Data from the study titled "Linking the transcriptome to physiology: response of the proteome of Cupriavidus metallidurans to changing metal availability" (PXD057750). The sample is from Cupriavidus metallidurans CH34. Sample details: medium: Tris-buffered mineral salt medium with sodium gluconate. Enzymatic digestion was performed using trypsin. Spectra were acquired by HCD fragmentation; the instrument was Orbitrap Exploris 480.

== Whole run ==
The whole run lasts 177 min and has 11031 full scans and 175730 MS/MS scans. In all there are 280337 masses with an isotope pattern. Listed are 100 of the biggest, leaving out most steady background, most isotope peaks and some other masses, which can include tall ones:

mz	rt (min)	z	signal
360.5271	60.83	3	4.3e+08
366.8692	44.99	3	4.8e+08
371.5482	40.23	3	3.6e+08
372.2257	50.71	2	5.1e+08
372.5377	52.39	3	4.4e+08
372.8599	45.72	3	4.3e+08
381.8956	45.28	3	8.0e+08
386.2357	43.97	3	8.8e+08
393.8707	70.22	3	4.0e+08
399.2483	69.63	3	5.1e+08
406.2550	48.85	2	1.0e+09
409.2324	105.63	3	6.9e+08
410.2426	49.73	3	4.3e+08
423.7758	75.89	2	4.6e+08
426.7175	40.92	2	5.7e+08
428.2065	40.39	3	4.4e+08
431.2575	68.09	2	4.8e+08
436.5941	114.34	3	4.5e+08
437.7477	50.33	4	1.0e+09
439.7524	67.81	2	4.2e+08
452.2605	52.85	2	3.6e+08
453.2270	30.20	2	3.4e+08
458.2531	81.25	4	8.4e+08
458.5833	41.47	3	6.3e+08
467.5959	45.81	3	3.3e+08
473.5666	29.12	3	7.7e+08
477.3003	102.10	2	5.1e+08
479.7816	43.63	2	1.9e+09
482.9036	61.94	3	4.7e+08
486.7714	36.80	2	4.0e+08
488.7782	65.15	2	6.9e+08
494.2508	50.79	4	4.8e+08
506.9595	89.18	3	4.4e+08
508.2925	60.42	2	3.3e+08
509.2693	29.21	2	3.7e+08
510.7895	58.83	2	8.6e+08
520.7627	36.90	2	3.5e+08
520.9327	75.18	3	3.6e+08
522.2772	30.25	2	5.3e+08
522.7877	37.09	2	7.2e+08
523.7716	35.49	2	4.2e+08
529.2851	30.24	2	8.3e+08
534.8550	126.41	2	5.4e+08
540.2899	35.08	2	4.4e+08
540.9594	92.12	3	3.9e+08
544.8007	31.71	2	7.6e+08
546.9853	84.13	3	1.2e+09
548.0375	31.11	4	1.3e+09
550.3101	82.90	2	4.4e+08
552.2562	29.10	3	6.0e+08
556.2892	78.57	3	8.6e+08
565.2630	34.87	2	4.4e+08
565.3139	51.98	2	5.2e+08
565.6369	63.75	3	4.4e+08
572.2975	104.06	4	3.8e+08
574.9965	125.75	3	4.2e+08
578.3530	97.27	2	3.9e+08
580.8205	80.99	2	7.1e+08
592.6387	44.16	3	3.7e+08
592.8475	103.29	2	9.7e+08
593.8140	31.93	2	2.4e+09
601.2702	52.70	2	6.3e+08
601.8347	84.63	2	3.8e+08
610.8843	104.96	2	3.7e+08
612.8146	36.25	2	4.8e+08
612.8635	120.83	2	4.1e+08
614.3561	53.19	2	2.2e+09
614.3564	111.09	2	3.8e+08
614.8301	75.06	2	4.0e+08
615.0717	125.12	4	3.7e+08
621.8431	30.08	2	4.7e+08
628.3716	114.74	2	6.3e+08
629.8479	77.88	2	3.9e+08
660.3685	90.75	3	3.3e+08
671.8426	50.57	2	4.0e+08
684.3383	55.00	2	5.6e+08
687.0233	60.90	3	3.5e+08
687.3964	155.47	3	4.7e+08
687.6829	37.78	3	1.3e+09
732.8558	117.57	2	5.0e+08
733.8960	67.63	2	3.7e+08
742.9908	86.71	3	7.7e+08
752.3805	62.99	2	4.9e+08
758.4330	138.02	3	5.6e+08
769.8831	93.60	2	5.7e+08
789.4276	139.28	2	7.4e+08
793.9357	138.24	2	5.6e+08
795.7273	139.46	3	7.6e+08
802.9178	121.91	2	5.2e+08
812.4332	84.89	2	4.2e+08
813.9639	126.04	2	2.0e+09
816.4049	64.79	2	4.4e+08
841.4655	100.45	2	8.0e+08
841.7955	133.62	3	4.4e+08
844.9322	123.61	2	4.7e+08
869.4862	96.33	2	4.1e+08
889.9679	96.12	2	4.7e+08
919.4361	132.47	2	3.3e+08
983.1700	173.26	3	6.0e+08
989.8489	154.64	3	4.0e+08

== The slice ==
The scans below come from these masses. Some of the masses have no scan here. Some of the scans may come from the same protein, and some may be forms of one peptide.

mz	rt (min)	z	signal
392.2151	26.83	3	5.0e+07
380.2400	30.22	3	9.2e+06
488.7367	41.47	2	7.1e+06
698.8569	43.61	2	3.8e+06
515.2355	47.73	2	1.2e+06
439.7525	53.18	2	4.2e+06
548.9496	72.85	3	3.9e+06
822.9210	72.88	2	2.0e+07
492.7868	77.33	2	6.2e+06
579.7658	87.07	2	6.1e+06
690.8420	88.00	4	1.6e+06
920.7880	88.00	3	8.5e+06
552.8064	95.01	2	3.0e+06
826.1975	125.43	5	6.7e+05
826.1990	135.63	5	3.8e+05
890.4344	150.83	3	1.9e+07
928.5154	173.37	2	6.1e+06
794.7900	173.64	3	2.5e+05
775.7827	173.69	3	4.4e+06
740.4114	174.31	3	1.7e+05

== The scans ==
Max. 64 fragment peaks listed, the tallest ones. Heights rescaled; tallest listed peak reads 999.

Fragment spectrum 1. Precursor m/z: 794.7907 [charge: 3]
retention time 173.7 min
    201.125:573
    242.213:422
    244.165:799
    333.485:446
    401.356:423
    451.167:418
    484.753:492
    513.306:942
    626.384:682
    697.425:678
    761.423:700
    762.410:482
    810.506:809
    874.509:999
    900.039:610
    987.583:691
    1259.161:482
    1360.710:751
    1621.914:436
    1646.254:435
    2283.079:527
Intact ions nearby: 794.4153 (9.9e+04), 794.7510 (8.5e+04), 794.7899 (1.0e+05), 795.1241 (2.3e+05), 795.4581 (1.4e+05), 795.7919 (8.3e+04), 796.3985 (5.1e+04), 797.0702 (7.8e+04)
Ranked matches:
1. K[+57.0215]FSVLELIEDEVLLALPTAPK, 0.35
2. other, 0.65
Fragment matches: 874.509 -> b7; 513.306 -> y5; 810.506 -> y8; 244.165 -> y2; 1360.710 -> b11; 761.423 -> b6; 987.583 -> b8; 626.384 -> y6; 697.425 -> y7; 1621.914 -> y15

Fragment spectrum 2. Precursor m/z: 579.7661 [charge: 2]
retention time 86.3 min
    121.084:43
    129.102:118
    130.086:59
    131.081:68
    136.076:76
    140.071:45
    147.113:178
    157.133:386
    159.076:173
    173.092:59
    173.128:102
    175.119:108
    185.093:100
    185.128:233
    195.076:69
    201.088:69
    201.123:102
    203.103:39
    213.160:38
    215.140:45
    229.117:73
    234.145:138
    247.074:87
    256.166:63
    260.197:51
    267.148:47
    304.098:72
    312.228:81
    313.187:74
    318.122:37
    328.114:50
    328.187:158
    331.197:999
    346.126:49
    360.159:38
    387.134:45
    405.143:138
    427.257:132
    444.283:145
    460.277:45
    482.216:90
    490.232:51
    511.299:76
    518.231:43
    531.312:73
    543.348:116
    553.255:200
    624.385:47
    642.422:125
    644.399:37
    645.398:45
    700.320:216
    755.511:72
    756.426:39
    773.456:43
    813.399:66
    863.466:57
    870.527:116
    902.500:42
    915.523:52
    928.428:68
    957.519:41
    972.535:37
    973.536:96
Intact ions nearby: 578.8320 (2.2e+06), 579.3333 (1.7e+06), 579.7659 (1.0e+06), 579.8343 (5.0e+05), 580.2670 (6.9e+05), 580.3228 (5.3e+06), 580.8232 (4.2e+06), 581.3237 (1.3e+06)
Ranked matches:
1. ETDLFAFC[+57.0215]R, 0.90
Fragment matches: 700.320 -> y5; 553.255 -> y4; 175.119 -> y1; 482.216 -> y3; 928.428 -> y7; 813.399 -> y6; 328.114 -> b3-H2O; 346.126 -> b3; 203.103 -> a2; 318.122 -> y2-NH3
Probable second peptide in the scan: ALAEQLAAELK/2 at m/z 578.83, with 147.113 -> y1; 185.128 -> b2; 256.166 -> b3; 260.197 -> y2; 460.277 -> y4; 531.312 -> y5; 644.399 -> y6; 972.535 -> y9

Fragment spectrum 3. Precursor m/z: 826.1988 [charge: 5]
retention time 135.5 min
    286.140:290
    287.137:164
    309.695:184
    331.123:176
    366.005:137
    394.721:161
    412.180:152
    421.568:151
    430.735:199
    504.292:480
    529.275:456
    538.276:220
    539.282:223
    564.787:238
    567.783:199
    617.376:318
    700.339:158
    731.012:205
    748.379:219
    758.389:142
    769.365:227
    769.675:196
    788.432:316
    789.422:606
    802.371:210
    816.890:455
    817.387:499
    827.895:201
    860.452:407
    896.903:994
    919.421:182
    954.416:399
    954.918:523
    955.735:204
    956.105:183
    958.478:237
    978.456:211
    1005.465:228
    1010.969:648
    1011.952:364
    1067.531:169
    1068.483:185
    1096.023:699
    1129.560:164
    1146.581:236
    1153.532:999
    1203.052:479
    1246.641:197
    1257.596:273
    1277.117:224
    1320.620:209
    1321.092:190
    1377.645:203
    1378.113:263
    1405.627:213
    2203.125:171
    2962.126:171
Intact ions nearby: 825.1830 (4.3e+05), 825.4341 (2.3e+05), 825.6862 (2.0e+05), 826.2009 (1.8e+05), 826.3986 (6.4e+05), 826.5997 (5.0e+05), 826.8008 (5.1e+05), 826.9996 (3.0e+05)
Ranked matches:
1. HLPGVLGDAQSAVQDSFVN[+0.9840]GLLDC[+57.0215]PHYTRPEEYEGVR, 0.90
Fragment matches: 1153.532 -> y19++; 896.903 -> y14++; 1096.023 -> y18++; 1010.969 -> y16++; 789.422 -> b8; 954.918 -> y15++ isotope; 817.387 -> y13++ isotope; 504.292 -> b5; 1203.052 -> y20++; 529.275 -> b11-H2O++; 816.890 -> y13++; 860.452 -> b9; 954.416 -> y15++; 617.376 -> b6; 286.140 -> internal-LGD; 564.787 -> b12-H2O++; 1146.581 -> b12; 769.365 -> y19+++; 539.282 -> internal-PGVLGD; 538.276 -> b11++; 978.456 -> y8; 802.371 -> y20+++; 731.012 -> y18+++; 1377.645 -> y23++; 567.783 -> y9++; 430.735 -> b9++; 331.123 -> internal-QDS; 2203.125 -> b22-NH3; 287.137 -> internal-AQS; 1129.560 -> b12-NH3

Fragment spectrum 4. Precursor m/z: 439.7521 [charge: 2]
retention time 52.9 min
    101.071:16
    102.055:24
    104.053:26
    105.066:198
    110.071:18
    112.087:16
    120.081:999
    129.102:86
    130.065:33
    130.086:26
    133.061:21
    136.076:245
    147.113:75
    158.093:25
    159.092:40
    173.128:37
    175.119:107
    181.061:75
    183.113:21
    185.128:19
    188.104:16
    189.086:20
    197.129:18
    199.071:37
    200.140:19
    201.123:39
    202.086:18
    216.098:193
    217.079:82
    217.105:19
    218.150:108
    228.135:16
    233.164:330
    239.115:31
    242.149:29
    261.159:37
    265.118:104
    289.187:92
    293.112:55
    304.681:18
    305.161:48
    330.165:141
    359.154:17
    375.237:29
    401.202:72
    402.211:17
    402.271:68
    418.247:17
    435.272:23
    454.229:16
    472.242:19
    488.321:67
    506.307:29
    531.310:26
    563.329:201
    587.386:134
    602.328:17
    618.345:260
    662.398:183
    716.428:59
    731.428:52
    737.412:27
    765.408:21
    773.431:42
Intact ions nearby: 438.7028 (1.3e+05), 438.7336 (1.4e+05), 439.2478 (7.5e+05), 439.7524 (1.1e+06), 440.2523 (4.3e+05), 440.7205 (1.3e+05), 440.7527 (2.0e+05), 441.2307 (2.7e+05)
Ranked matches:
1. FLSELAAK, 0.99
Fragment matches: 120.081 -> immonium F; 233.164 -> a2; 618.345 -> y6; 330.165 -> internal-LSE; 218.150 -> y2; 289.187 -> y3; 129.102 -> y1-H2O; 217.079 -> internal-SE; 147.113 -> y1; 401.202 -> internal-SELA; 402.271 -> y4; 731.428 -> y7; 201.123 -> y2-NH3; 261.159 -> b2; 199.071 -> internal-SE-H2O; 130.086 -> y1-NH3; 531.310 -> y5; 102.055 -> immonium E; 189.086 -> internal-SE-CO; 185.128 -> internal-LA; 200.140 -> y2-H2O

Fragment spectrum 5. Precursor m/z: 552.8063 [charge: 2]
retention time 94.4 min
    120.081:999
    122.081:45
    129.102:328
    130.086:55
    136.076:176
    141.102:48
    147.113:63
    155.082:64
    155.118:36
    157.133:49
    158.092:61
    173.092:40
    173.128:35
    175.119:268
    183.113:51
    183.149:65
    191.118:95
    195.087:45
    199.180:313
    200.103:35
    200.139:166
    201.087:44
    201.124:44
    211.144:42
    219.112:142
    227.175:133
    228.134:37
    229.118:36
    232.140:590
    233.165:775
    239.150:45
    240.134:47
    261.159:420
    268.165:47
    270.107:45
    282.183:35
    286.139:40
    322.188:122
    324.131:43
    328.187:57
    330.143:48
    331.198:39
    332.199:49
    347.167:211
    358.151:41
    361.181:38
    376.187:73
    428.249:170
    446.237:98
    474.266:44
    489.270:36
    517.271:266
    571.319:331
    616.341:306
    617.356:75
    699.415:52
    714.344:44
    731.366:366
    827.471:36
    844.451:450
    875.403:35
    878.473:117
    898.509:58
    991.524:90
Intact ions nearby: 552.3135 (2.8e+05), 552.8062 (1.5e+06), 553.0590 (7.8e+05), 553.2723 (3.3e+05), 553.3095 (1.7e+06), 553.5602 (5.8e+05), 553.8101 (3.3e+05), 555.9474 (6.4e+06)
Ranked matches:
1. LFLDVAVN[+0.9840]GR, 0.99
Fragment matches: 120.081 -> immonium F; 233.165 -> a2; 232.140 -> y2; 844.451 -> y8; 261.159 -> b2; 731.366 -> y7; 616.341 -> y6; 175.119 -> y1; 517.271 -> y5; 347.167 -> y3; 446.237 -> y4; 991.524 -> y9; 376.187 -> internal-FLD; 158.092 -> y1-NH3; 328.187 -> internal-LDV; 330.143 -> y3-NH3; 201.124 -> internal-LD-CO; 714.344 -> y7-NH3; 286.139 -> internal-DVA; 489.270 -> b4; 229.118 -> internal-LD

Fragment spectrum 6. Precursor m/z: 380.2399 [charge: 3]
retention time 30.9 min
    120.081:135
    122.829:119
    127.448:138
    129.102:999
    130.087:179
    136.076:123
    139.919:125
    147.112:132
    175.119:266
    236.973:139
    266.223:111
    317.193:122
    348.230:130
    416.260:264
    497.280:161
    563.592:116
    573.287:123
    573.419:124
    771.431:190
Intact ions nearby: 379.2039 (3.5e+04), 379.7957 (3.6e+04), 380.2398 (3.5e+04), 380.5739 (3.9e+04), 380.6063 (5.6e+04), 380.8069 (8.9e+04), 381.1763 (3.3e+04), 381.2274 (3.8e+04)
Ranked matches:
1. KRPDLIVAAR, 0.90
Fragment matches: 175.119 -> y1; 416.260 -> y4; 497.280 -> b4; 317.193 -> y3

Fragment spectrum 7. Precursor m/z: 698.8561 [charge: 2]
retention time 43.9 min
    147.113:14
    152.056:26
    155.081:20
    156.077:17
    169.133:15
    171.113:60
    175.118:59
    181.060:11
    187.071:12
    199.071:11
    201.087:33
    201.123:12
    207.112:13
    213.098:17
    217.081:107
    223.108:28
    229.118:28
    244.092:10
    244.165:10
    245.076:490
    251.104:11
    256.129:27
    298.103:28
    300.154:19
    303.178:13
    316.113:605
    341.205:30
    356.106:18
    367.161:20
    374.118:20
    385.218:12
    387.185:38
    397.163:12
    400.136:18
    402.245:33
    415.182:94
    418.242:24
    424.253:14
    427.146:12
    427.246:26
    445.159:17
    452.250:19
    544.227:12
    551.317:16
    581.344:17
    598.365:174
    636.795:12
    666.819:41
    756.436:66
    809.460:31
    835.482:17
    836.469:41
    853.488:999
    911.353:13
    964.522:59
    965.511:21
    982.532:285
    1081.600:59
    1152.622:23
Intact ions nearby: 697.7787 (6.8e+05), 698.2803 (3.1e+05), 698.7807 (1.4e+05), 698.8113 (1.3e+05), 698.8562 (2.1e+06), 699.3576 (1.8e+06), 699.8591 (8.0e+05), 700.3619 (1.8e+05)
Ranked matches:
1. DEAVEPGTPVVQR, 0.99
Fragment matches: 853.488 -> y8; 316.113 -> b3; 245.076 -> b2; 982.532 -> y9; 598.365 -> y5; 217.081 -> a2; 415.182 -> b4; 756.436 -> y7; 171.113 -> internal-AV; 175.118 -> y1; 1081.600 -> y10; 964.522 -> y9-H2O; 387.185 -> a4; 201.087 -> internal-EA; 402.245 -> y3; 341.205 -> y6-H2O++; 298.103 -> b3-H2O; 229.118 -> internal-VE; 256.129 -> internal-PGT; 427.246 -> y8++; 418.242 -> y8-H2O++; 965.511 -> y9-NH3; 155.081 -> internal-PG; 300.154 -> internal-EAV; 452.250 -> internal-PGTPV; 581.344 -> y5-NH3; 835.482 -> y8-H2O; 551.317 -> internal-PGTPVV; 424.253 -> internal-PVVQ; 303.178 -> y2; 201.123 -> internal-VE-CO; 385.218 -> y3-NH3; 544.227 -> b5

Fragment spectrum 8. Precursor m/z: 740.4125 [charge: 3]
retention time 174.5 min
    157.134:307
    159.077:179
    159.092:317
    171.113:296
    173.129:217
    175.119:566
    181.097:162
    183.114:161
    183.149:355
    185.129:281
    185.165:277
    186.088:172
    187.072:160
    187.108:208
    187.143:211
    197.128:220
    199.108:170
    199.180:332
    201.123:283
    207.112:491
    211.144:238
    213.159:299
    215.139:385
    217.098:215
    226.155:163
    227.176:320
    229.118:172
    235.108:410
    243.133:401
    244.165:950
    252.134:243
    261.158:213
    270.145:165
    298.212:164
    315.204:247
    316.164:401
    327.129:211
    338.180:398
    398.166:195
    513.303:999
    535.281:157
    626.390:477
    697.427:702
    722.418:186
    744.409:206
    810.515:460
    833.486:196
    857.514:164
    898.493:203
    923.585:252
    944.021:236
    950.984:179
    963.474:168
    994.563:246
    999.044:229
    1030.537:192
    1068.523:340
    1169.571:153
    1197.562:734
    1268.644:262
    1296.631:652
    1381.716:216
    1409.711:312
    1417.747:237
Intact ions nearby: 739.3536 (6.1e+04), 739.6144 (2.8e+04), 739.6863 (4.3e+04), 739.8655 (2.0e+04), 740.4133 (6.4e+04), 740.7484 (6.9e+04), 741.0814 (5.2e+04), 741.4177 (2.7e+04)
Ranked matches:
1. FSVLELIEDEVLLALPTAPK and a sodium ion in place of a proton (+21.982 Da), position not fixed by the fragments, 0.90
Fragment matches: 513.303 -> y5; 244.165 -> y2; 1197.562 -> b10; 697.427 -> y7; 1296.631 -> b11; 207.112 -> a2; 626.390 -> y6; 810.515 -> y8; 235.108 -> b2; 243.133 -> internal-LE; 316.164 -> b3-H2O; 215.139 -> internal-LE-CO; 183.149 -> internal-LP-CO; 1068.523 -> b9; 199.180 -> internal-LI-CO; 227.176 -> internal-LI; 1409.711 -> b12; 157.134 -> internal-LA-CO; 213.159 -> internal-VL; 171.113 -> internal-PT-CO; 201.123 -> internal-EV-CO; 185.129 -> internal-LA; 185.165 -> internal-VL-CO; 1268.644 -> a11; 923.585 -> y9; 315.204 -> y3; 252.134 -> internal-PTA-H2O; 211.144 -> internal-LP; 1417.747 -> y13; 1381.716 -> a12; 217.098 -> b2-H2O; 187.108 -> internal-SV; 229.118 -> internal-EV; 199.108 -> internal-PT; 270.145 -> internal-PTA; 298.212 -> internal-LLA; 226.155 -> y2-H2O; 181.097 -> internal-PT-H2O; 1169.571 -> a10

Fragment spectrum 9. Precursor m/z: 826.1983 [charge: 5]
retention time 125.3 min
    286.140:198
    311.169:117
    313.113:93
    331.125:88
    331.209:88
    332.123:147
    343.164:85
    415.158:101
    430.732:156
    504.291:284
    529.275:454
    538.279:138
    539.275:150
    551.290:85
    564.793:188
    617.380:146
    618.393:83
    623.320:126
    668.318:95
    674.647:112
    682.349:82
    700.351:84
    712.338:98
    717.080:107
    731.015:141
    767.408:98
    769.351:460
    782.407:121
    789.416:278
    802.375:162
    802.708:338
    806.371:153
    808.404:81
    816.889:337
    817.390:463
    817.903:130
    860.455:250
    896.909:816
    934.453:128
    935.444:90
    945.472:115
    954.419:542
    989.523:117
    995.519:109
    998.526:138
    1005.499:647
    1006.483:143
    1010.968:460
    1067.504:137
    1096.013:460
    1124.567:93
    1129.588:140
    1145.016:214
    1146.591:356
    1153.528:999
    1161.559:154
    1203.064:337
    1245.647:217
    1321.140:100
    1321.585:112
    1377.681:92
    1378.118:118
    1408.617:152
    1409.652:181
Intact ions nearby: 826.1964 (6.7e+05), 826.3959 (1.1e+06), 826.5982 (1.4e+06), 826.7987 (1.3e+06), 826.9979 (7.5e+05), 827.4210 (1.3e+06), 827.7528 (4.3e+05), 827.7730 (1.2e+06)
The same precursor as scan 3, but 10 min earlier. The peaks in common include scan 3's y15++, y16++, y18++, y18+++, y19++, y19+++, y20++ and y20+++.
Ranked matches:
1. HLPGVLGDAQSAVQDSFVN[+0.9840]GLLDC[+57.0215]PHYTRPEEYEGVR, 0.90
Fragment matches: 1153.528 -> y19++; 896.909 -> y14++; 954.419 -> y15++; 817.390 -> y13++ isotope; 769.351 -> y19+++; 1010.968 -> y16++; 1096.013 -> y18++; 529.275 -> b11-H2O++; 1146.591 -> b12; 802.708 -> y20+++ isotope; 816.889 -> y13++; 1203.064 -> y20++; 504.291 -> b5; 789.416 -> b8; 860.455 -> b9; 1245.647 -> b13; 1145.016 -> y19-NH3++; 286.140 -> internal-LGD; 564.793 -> b12-H2O++; 802.375 -> y20+++; 430.732 -> b9++; 617.380 -> b6; 731.015 -> y18+++; 538.279 -> b11++; 1067.504 -> y17++; 623.320 -> y5; 313.113 -> internal-QDS-H2O; 331.209 -> y3; 331.125 -> internal-QDS

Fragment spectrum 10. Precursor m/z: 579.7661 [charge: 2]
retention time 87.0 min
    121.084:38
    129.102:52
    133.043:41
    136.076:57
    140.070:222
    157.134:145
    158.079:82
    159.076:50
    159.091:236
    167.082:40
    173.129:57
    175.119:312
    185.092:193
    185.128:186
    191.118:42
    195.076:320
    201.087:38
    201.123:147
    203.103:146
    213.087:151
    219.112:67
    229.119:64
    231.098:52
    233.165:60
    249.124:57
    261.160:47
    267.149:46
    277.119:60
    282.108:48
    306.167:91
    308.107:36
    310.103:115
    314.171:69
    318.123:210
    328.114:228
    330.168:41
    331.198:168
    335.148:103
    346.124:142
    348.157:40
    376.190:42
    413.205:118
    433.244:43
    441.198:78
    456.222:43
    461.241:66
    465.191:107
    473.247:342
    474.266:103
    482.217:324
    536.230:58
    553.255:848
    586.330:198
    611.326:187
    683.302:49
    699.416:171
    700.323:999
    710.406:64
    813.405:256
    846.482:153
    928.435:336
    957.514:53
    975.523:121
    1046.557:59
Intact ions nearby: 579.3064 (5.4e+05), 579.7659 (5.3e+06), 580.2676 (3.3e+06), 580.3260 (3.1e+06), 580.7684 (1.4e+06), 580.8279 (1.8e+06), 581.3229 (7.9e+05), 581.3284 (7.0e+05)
Same precursor as scan 2. Shared peaks include scan 2's b3, y1, y3, y4, y5, y6 and y7.
Ranked matches:
1. ETDLFAFC[+57.0215]R, 0.99
Fragment matches: 700.323 -> y5; 553.255 -> y4; 928.435 -> y7; 482.217 -> y3; 175.119 -> y1; 813.405 -> y6; 328.114 -> b3-H2O; 318.123 -> y2-NH3; 213.087 -> b2-H2O; 201.123 -> internal-DL-CO; 203.103 -> a2; 346.124 -> b3; 465.191 -> y3-NH3; 335.148 -> y2; 441.198 -> b4-H2O; 219.112 -> internal-FA; 229.119 -> internal-DL; 233.165 -> internal-LF-CO; 536.230 -> y4-NH3; 231.098 -> b2; 683.302 -> y5-NH3; 261.160 -> internal-LF; 191.118 -> internal-FA-CO; 133.043 -> immonium C(cam); 330.168 -> internal-TDL; 308.107 -> internal-FC[+57.0215]

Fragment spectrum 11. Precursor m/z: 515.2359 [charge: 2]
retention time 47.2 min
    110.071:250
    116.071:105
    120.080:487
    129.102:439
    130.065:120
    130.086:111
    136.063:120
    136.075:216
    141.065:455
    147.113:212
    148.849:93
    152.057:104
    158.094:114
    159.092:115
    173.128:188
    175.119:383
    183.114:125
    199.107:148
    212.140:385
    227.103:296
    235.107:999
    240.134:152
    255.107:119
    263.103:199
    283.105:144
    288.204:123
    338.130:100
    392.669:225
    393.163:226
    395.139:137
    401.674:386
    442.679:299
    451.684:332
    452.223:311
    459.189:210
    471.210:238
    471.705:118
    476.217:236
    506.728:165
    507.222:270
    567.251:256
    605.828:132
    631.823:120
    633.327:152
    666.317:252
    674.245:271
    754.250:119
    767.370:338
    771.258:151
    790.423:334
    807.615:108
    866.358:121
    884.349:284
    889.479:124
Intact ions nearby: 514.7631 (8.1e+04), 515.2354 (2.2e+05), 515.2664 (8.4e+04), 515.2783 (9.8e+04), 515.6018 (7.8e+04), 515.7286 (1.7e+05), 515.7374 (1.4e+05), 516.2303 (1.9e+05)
Ranked matches:
1. DFTVDNYR, 0.99
Fragment matches: 235.107 -> a2; 120.080 -> immonium F; 175.119 -> y1; 767.370 -> y6; 452.223 -> y3; 567.251 -> y4; 666.317 -> y5; 136.075 -> immonium Y; 263.103 -> b2; 506.728 -> p-NH3++; 158.094 -> y1-NH3

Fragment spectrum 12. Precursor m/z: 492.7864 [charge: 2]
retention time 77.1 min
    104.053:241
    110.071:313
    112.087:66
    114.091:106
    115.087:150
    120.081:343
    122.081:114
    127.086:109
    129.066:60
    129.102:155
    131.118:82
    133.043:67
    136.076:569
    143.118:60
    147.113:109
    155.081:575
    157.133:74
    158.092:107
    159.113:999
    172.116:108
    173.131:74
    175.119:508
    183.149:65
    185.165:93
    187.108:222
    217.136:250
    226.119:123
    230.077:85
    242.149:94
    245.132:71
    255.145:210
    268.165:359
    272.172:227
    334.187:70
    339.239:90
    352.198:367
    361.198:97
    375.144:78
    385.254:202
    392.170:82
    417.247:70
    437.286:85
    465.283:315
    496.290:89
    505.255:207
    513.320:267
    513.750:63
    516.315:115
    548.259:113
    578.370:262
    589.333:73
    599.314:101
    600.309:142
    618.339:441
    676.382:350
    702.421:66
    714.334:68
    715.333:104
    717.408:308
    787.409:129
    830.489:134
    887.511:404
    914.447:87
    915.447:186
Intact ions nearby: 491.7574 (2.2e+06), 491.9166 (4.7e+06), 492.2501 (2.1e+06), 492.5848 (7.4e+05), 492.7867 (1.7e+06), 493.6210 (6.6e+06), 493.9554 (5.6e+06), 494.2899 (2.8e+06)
Ranked matches:
1. PGLVLLC[+57.0215]GR, 0.99
Fragment matches: 155.081 -> b2; 175.119 -> y1; 618.339 -> y5; 887.511 -> y8; 268.165 -> b3; 717.408 -> y6; 505.255 -> y4; 830.489 -> y7; 127.086 -> a2; 158.092 -> y1-NH3; 392.170 -> y3; 375.144 -> y3-NH3; 133.043 -> immonium C(cam); 112.087 -> immonium R-NH3

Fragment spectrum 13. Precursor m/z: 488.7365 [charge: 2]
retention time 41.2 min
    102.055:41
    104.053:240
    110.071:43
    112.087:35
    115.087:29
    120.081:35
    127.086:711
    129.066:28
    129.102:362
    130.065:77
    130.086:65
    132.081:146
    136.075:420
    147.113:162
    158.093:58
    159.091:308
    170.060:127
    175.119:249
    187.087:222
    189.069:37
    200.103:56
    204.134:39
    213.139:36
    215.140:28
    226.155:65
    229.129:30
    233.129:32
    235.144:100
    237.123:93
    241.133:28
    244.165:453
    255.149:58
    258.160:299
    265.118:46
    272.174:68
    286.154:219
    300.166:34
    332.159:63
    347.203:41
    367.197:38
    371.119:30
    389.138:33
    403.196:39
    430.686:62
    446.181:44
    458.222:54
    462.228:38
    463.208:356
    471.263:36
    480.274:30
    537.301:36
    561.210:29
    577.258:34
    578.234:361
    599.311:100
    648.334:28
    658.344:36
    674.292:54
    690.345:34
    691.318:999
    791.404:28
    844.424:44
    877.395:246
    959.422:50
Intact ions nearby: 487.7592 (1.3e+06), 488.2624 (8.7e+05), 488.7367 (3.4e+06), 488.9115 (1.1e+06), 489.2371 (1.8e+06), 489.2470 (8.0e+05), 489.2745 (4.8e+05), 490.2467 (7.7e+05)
Ranked matches:
1. VWLDC[+57.0215]QR, 0.99
Fragment matches: 691.318 -> y5; 578.234 -> y4; 463.208 -> y3; 159.091 -> immonium W; 258.160 -> a2; 175.119 -> y1; 877.395 -> y6; 286.154 -> b2; 430.686 -> y6-NH3++; 158.093 -> y1-NH3; 674.292 -> b5; 446.181 -> y3-NH3; 112.087 -> immonium R-NH3; 561.210 -> y4-NH3

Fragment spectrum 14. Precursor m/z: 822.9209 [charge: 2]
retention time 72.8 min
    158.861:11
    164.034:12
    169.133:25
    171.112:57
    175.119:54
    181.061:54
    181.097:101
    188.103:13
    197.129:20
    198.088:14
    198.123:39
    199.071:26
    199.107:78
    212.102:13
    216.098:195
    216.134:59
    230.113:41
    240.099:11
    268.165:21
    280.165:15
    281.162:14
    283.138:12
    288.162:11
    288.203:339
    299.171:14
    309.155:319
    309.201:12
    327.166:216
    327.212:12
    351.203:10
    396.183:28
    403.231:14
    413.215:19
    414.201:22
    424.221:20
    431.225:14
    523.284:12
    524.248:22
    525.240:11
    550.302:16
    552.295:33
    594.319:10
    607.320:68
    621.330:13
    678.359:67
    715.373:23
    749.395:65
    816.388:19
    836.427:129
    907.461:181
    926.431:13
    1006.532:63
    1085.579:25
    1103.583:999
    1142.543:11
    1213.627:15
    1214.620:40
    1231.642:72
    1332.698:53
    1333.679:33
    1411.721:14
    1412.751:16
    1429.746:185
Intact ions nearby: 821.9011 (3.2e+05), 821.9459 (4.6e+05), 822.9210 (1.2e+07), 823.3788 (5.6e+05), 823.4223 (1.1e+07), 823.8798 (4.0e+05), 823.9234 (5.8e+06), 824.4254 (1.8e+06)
Ranked matches:
1. SQPTQPVASAGAFDLR, 0.99
Fragment matches: 1103.583 -> y11; 288.203 -> y2; 309.155 -> internal-QPT-H2O; 327.166 -> internal-QPT; 216.098 -> b2; 1429.746 -> y14; 907.461 -> y9; 836.427 -> y8; 181.097 -> internal-PT-H2O; 199.107 -> internal-PT; 1231.642 -> y12; 607.320 -> y12-H2O++; 678.359 -> y6; 749.395 -> y7; 1006.532 -> y10; 171.112 -> internal-VA; 175.119 -> y1; 1332.698 -> y13; 230.113 -> internal-TQ; 1214.620 -> y12-NH3; 552.295 -> y11++; 396.183 -> b4-H2O; 199.071 -> b2-NH3; 1085.579 -> y11-H2O; 169.133 -> internal-PV-CO; 715.373 -> y14++; 524.248 -> b5-H2O; 414.201 -> b4; 268.165 -> internal-PVA; 197.129 -> internal-PV; 424.221 -> internal-PTQP; 550.302 -> y4; 1213.627 -> y12-H2O; 198.088 -> b2-H2O; 403.231 -> y3; 1411.721 -> y14-H2O; 212.102 -> internal-TQ-H2O; 188.103 -> a2; 621.330 -> y5; 523.284 -> internal-PTQPV

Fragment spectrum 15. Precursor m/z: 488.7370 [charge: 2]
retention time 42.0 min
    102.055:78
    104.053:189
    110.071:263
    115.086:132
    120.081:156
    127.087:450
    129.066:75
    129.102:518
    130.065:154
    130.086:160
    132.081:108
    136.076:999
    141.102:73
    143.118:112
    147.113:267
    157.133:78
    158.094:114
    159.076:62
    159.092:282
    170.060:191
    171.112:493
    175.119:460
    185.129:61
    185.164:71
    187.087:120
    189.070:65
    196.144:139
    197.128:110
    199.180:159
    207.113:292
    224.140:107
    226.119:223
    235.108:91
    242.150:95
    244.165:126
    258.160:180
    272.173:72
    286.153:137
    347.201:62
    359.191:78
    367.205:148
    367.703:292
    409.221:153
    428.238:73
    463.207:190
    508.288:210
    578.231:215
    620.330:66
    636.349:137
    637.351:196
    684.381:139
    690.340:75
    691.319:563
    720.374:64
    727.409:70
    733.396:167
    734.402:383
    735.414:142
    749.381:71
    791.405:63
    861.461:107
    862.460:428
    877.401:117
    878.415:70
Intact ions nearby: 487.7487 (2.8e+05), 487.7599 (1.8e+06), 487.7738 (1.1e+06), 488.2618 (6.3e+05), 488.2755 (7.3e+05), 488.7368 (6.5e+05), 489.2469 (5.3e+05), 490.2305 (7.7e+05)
The same precursor as scan 13. The peaks in common include that scan's b2, y1, y3, y4, y5 and y6.
Ranked matches:
1. VWLDC[+57.0215]QR, 0.95
Fragment matches: 691.319 -> y5; 175.119 -> y1; 159.092 -> immonium W; 578.231 -> y4; 463.207 -> y3; 258.160 -> a2; 286.153 -> b2; 877.401 -> y6; 158.094 -> y1-NH3

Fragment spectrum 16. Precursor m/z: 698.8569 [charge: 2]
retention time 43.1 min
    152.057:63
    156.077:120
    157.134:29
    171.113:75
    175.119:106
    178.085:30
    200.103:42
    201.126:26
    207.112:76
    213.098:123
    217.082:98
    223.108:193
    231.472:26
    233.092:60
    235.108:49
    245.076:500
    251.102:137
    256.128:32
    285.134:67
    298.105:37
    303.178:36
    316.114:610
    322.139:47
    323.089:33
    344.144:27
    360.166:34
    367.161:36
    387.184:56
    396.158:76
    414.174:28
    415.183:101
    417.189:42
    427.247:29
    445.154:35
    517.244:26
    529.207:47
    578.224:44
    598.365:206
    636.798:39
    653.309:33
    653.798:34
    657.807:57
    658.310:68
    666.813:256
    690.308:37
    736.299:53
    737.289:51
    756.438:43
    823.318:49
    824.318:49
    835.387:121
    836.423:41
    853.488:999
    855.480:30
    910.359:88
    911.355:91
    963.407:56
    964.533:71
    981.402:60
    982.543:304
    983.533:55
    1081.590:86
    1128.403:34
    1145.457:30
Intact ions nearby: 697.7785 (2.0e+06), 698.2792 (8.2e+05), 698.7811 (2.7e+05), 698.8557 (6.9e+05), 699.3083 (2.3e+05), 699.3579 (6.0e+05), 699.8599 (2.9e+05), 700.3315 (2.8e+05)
Same precursor as scan 7. Recurring here: that scan's y1, y2, y5, y7, y8, y8++, y9 and y10.
Ranked matches:
1. DEAVEPGTPVVQR, 0.99
Fragment matches: 853.488 -> y8; 316.114 -> b3; 245.076 -> b2; 982.543 -> y9; 598.365 -> y5; 175.119 -> y1; 415.183 -> b4; 217.082 -> a2; 1081.590 -> y10; 171.113 -> internal-AV; 756.438 -> y7; 298.105 -> b3-H2O; 303.178 -> y2; 256.128 -> internal-PGT; 427.247 -> y8++

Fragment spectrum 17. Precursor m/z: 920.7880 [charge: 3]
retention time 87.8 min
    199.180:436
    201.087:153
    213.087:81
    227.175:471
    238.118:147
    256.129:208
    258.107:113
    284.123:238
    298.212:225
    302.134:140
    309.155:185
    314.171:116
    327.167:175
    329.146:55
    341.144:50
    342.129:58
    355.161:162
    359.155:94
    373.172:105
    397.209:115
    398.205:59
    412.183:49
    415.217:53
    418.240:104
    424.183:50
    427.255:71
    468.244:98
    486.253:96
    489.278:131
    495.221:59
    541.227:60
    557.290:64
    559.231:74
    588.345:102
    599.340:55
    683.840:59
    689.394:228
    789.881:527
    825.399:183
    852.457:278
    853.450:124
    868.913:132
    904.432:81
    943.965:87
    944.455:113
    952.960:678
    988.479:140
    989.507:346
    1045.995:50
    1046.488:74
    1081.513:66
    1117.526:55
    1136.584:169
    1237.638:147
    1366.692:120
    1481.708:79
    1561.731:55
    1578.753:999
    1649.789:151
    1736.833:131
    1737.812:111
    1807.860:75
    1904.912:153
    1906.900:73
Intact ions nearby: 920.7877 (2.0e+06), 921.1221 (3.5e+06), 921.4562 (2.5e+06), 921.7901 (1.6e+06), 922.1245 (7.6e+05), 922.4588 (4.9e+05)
Ranked matches:
1. ILAETAADAPASAPDETFHYTVAGSVR, 0.99
Fragment matches: 1578.753 -> y14; 952.960 -> y18++; 789.881 -> y14++; 227.175 -> b2; 199.180 -> a2; 989.507 -> y9; 852.457 -> y8; 284.123 -> internal-DAP; 689.394 -> y7; 298.212 -> b3; 256.129 -> internal-PAS; 825.399 -> y15++; 327.167 -> internal-APAS; 1136.584 -> y10; 355.161 -> internal-ADAP; 201.087 -> internal-AE; 1904.912 -> y18; 1649.789 -> y15; 238.118 -> internal-PAS-H2O; 1237.638 -> y11; 302.134 -> internal-AET; 988.479 -> y19++; 868.913 -> y16++; 489.278 -> y5; 1736.833 -> y16; 314.171 -> internal-LAE; 258.107 -> internal-AAD; 944.455 -> y18-NH3++; 373.172 -> internal-AETA; 418.240 -> y4; 588.345 -> y6; 486.253 -> y9-H2O++; 359.155 -> internal-TAAD; 213.087 -> internal-PD; 904.432 -> y17++; 1481.708 -> y13; 1807.860 -> y17; 1046.488 -> y20++ isotope; 427.255 -> b4; 1081.513 -> y21++; 683.840 -> y12++; 342.129 -> internal-PDE; 329.146 -> internal-AADA; 1561.731 -> y14-NH3; 599.340 -> b6; 415.217 -> internal-LAET; 1045.995 -> y20++

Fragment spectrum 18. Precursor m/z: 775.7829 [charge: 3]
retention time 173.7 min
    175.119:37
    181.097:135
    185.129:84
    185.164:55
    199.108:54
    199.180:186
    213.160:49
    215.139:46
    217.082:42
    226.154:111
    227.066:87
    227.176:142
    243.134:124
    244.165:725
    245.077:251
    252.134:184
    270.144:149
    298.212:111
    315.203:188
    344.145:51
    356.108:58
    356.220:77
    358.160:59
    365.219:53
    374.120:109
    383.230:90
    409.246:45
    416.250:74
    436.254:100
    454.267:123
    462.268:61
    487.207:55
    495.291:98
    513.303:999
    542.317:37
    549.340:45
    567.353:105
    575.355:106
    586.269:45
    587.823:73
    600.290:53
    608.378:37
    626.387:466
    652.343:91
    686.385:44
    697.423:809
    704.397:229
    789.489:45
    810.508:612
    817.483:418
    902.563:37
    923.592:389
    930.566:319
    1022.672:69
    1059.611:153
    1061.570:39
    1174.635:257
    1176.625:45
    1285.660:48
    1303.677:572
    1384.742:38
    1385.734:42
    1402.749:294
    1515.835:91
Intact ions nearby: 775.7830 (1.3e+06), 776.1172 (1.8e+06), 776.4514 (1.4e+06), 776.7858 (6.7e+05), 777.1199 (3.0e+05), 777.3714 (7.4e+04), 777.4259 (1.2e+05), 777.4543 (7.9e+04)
Compared with scan 8, this peptide measures about 106.11 Da heavier. Shared peaks include that scan's y2, y3, y5, y6, y7, y8 and y9. Shifted by that mass: that scan's b9 to 1174.635 (b10 here), b10 to 1303.677 (b11 here), b11 to 1402.749 (b12 here), b12 to 1515.835 (b13 here).
Ranked matches:
1. KFSVLELIEDEVLLALPTAPK, 0.99
Fragment matches: 513.303 -> y5; 697.423 -> y7; 244.165 -> y2; 810.508 -> y8; 1303.677 -> b11; 626.387 -> y6; 817.483 -> b7; 923.592 -> y9; 930.566 -> b8; 1402.749 -> b12; 1174.635 -> b10; 245.077 -> internal-ED; 704.397 -> b6; 315.203 -> y3; 199.180 -> internal-LI-CO; 252.134 -> internal-PTA-H2O; 1059.611 -> b9; 270.144 -> internal-PTA; 227.176 -> internal-LI; 181.097 -> internal-PT-H2O; 243.134 -> internal-LE; 298.212 -> internal-LLA; 226.154 -> y2-H2O; 374.120 -> internal-EDE; 575.355 -> b5; 567.353 -> y11-H2O++; 495.291 -> y5-H2O; 652.343 -> b11++; 1515.835 -> b13; 383.230 -> internal-ALPT; 227.066 -> internal-ED-H2O; 185.129 -> internal-LA; 356.220 -> internal-LEL; 416.250 -> y4; 587.823 -> b10++; 462.268 -> b4; 358.160 -> internal-IED; 356.108 -> internal-EDE-H2O; 185.164 -> internal-VL-CO; 487.207 -> internal-IEDE; 199.108 -> internal-PT; 344.145 -> internal-DEV; 213.160 -> internal-VL; 1285.660 -> b11-H2O; 215.139 -> internal-LE-CO; 789.489 -> a7; 409.246 -> b7++; 686.385 -> b6-H2O; 1385.734 -> b12-H2O isotope; 217.082 -> internal-ED-CO; 1384.742 -> b12-H2O; 608.378 -> y6-H2O

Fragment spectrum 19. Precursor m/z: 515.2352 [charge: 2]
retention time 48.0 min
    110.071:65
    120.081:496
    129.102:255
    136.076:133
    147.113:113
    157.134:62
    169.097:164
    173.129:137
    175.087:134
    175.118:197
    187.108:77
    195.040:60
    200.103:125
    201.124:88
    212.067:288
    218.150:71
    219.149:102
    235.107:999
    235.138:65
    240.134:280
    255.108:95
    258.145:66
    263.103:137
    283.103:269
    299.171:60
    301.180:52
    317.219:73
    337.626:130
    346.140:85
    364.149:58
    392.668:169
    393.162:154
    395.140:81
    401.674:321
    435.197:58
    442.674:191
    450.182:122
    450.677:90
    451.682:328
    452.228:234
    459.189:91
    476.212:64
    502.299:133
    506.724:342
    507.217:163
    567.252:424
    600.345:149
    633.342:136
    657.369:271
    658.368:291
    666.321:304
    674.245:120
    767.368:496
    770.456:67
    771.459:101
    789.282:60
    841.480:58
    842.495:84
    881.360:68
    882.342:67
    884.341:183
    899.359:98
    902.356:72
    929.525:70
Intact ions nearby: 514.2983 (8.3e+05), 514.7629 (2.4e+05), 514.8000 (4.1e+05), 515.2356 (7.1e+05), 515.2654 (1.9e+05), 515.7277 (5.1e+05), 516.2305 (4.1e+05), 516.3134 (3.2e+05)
Same precursor as scan 11. Shared peaks include that scan's b2, y1, y3, y4, y5 and y6.
Ranked matches:
1. DFTVDNYR, 0.99
Fragment matches: 235.107 -> a2; 767.368 -> y6; 120.081 -> immonium F; 567.252 -> y4; 506.724 -> p-NH3++; 666.321 -> y5; 452.228 -> y3; 175.118 -> y1; 263.103 -> b2; 136.076 -> immonium Y; 346.140 -> b3-H2O; 364.149 -> b3; 435.197 -> y3-NH3
Probable second peptide in the scan: VSALGPGGLTR/2 at m/z 514.30, with 187.108 -> b2; 258.145 -> b3; 600.345 -> y6; 657.369 -> y7; 770.456 -> y8

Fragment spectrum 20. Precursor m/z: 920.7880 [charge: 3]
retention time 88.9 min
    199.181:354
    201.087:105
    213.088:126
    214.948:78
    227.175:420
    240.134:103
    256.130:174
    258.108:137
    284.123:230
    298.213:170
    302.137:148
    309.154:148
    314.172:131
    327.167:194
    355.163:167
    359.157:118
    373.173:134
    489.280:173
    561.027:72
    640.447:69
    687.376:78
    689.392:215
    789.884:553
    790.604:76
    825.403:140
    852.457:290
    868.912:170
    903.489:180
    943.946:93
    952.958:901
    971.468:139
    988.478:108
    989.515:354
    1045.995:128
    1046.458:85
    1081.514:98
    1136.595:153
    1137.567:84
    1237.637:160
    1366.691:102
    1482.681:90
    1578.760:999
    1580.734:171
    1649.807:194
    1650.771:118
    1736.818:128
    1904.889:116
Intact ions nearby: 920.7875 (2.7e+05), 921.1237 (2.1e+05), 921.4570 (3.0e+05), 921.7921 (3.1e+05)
Same precursor as scan 17. Recurring here: that scan's y15++, y16, y16++, y18, y18++, y19++, y20++ and y21++.
Ranked matches:
1. ILAETAADAPASAPDETFHYTVAGSVR, 0.99
Fragment matches: 1578.760 -> y14; 952.958 -> y18++; 789.884 -> y14++; 227.175 -> b2; 989.515 -> y9; 199.181 -> a2; 852.457 -> y8; 284.123 -> internal-DAP; 689.392 -> y7; 327.167 -> internal-APAS; 1649.807 -> y15; 256.130 -> internal-PAS; 489.280 -> y5; 298.213 -> b3; 868.912 -> y16++; 355.163 -> internal-ADAP; 1237.637 -> y11; 1136.595 -> y10; 302.137 -> internal-AET; 825.403 -> y15++; 258.108 -> internal-AAD; 373.173 -> internal-AETA; 314.172 -> internal-LAE; 1045.995 -> y20++; 1736.818 -> y16; 213.088 -> internal-PD; 359.157 -> internal-TAAD; 1904.889 -> y18; 988.478 -> y19++; 201.087 -> internal-AE; 240.134 -> internal-APA; 1366.691 -> y12; 1081.514 -> y21++; 943.946 -> y18-H2O++

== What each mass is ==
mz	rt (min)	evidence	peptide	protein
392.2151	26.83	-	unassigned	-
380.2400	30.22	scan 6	KRPDLIVAAR	trmD
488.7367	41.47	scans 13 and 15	VWLDC[+57.0215]QR	Large ribosomal RNA subunit accumulation protein YceD (Q1LKL6)
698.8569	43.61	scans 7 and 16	DEAVEPGTPVVQR	Large ribosomal RNA subunit accumulation protein YceD (Q1LKL6)
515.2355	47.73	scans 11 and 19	DFTVDNYR	trmD
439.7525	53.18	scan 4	FLSELAAK	trmD
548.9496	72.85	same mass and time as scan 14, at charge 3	SQPTQPVASAGAFDLR	Large ribosomal RNA subunit accumulation protein YceD (Q1LKL6)
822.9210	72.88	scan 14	SQPTQPVASAGAFDLR	Large ribosomal RNA subunit accumulation protein YceD (Q1LKL6)
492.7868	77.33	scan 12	PGLVLLC[+57.0215]GR	trmD
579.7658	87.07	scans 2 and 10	ETDLFAFC[+57.0215]R	Large ribosomal RNA subunit accumulation protein YceD (Q1LKL6)
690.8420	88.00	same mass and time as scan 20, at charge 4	ILAETAADAPASAPDETFHYTVAGSVR	Large ribosomal RNA subunit accumulation protein YceD (Q1LKL6)
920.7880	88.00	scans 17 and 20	ILAETAADAPASAPDETFHYTVAGSVR	Large ribosomal RNA subunit accumulation protein YceD (Q1LKL6)
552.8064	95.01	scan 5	LFLDVAVN[+0.9840]GR	Large ribosomal RNA subunit accumulation protein YceD (Q1LKL6)
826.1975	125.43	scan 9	HLPGVLGDAQSAVQDSFVN[+0.9840]GLLDC[+57.0215]PHYTRPEEYEGVR	trmD
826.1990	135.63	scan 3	HLPGVLGDAQSAVQDSFVN[+0.9840]GLLDC[+57.0215]PHYTRPEEYEGVR	trmD
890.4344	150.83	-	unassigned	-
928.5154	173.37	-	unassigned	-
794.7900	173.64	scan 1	K[+57.0215]FSVLELIEDEVLLALPTAPK (only a guess)	Large ribosomal RNA subunit accumulation protein YceD (Q1LKL6), if the peptide is right
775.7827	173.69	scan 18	KFSVLELIEDEVLLALPTAPK	Large ribosomal RNA subunit accumulation protein YceD (Q1LKL6)
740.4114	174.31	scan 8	FSVLELIEDEVLLALPTAPK and a sodium ion in place of a proton (+21.982 Da), position not fixed by the fragments	Large ribosomal RNA subunit accumulation protein YceD (Q1LKL6)

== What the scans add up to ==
- Scans 2, 5, 7, 8, 10, 13, 14, 15, 16, 17, 18 and 20: 8 peptides of Large ribosomal RNA subunit accumulation protein YceD (Rmet_2433, Q1LKL6). These scans cover residues 2-26, 43-99 and 141-161 of its 205 residues. Scan 1 may belong here too.
- Scans 3, 4, 6, 9, 11, 12 and 19: 5 peptides of tRNA (guanine-N(1)-)-methyltransferase (trmD, Q1LQE0). These scans cover residues 40-47, 110-118, 159-195, 223-232 and 244-251 of its 260 residues.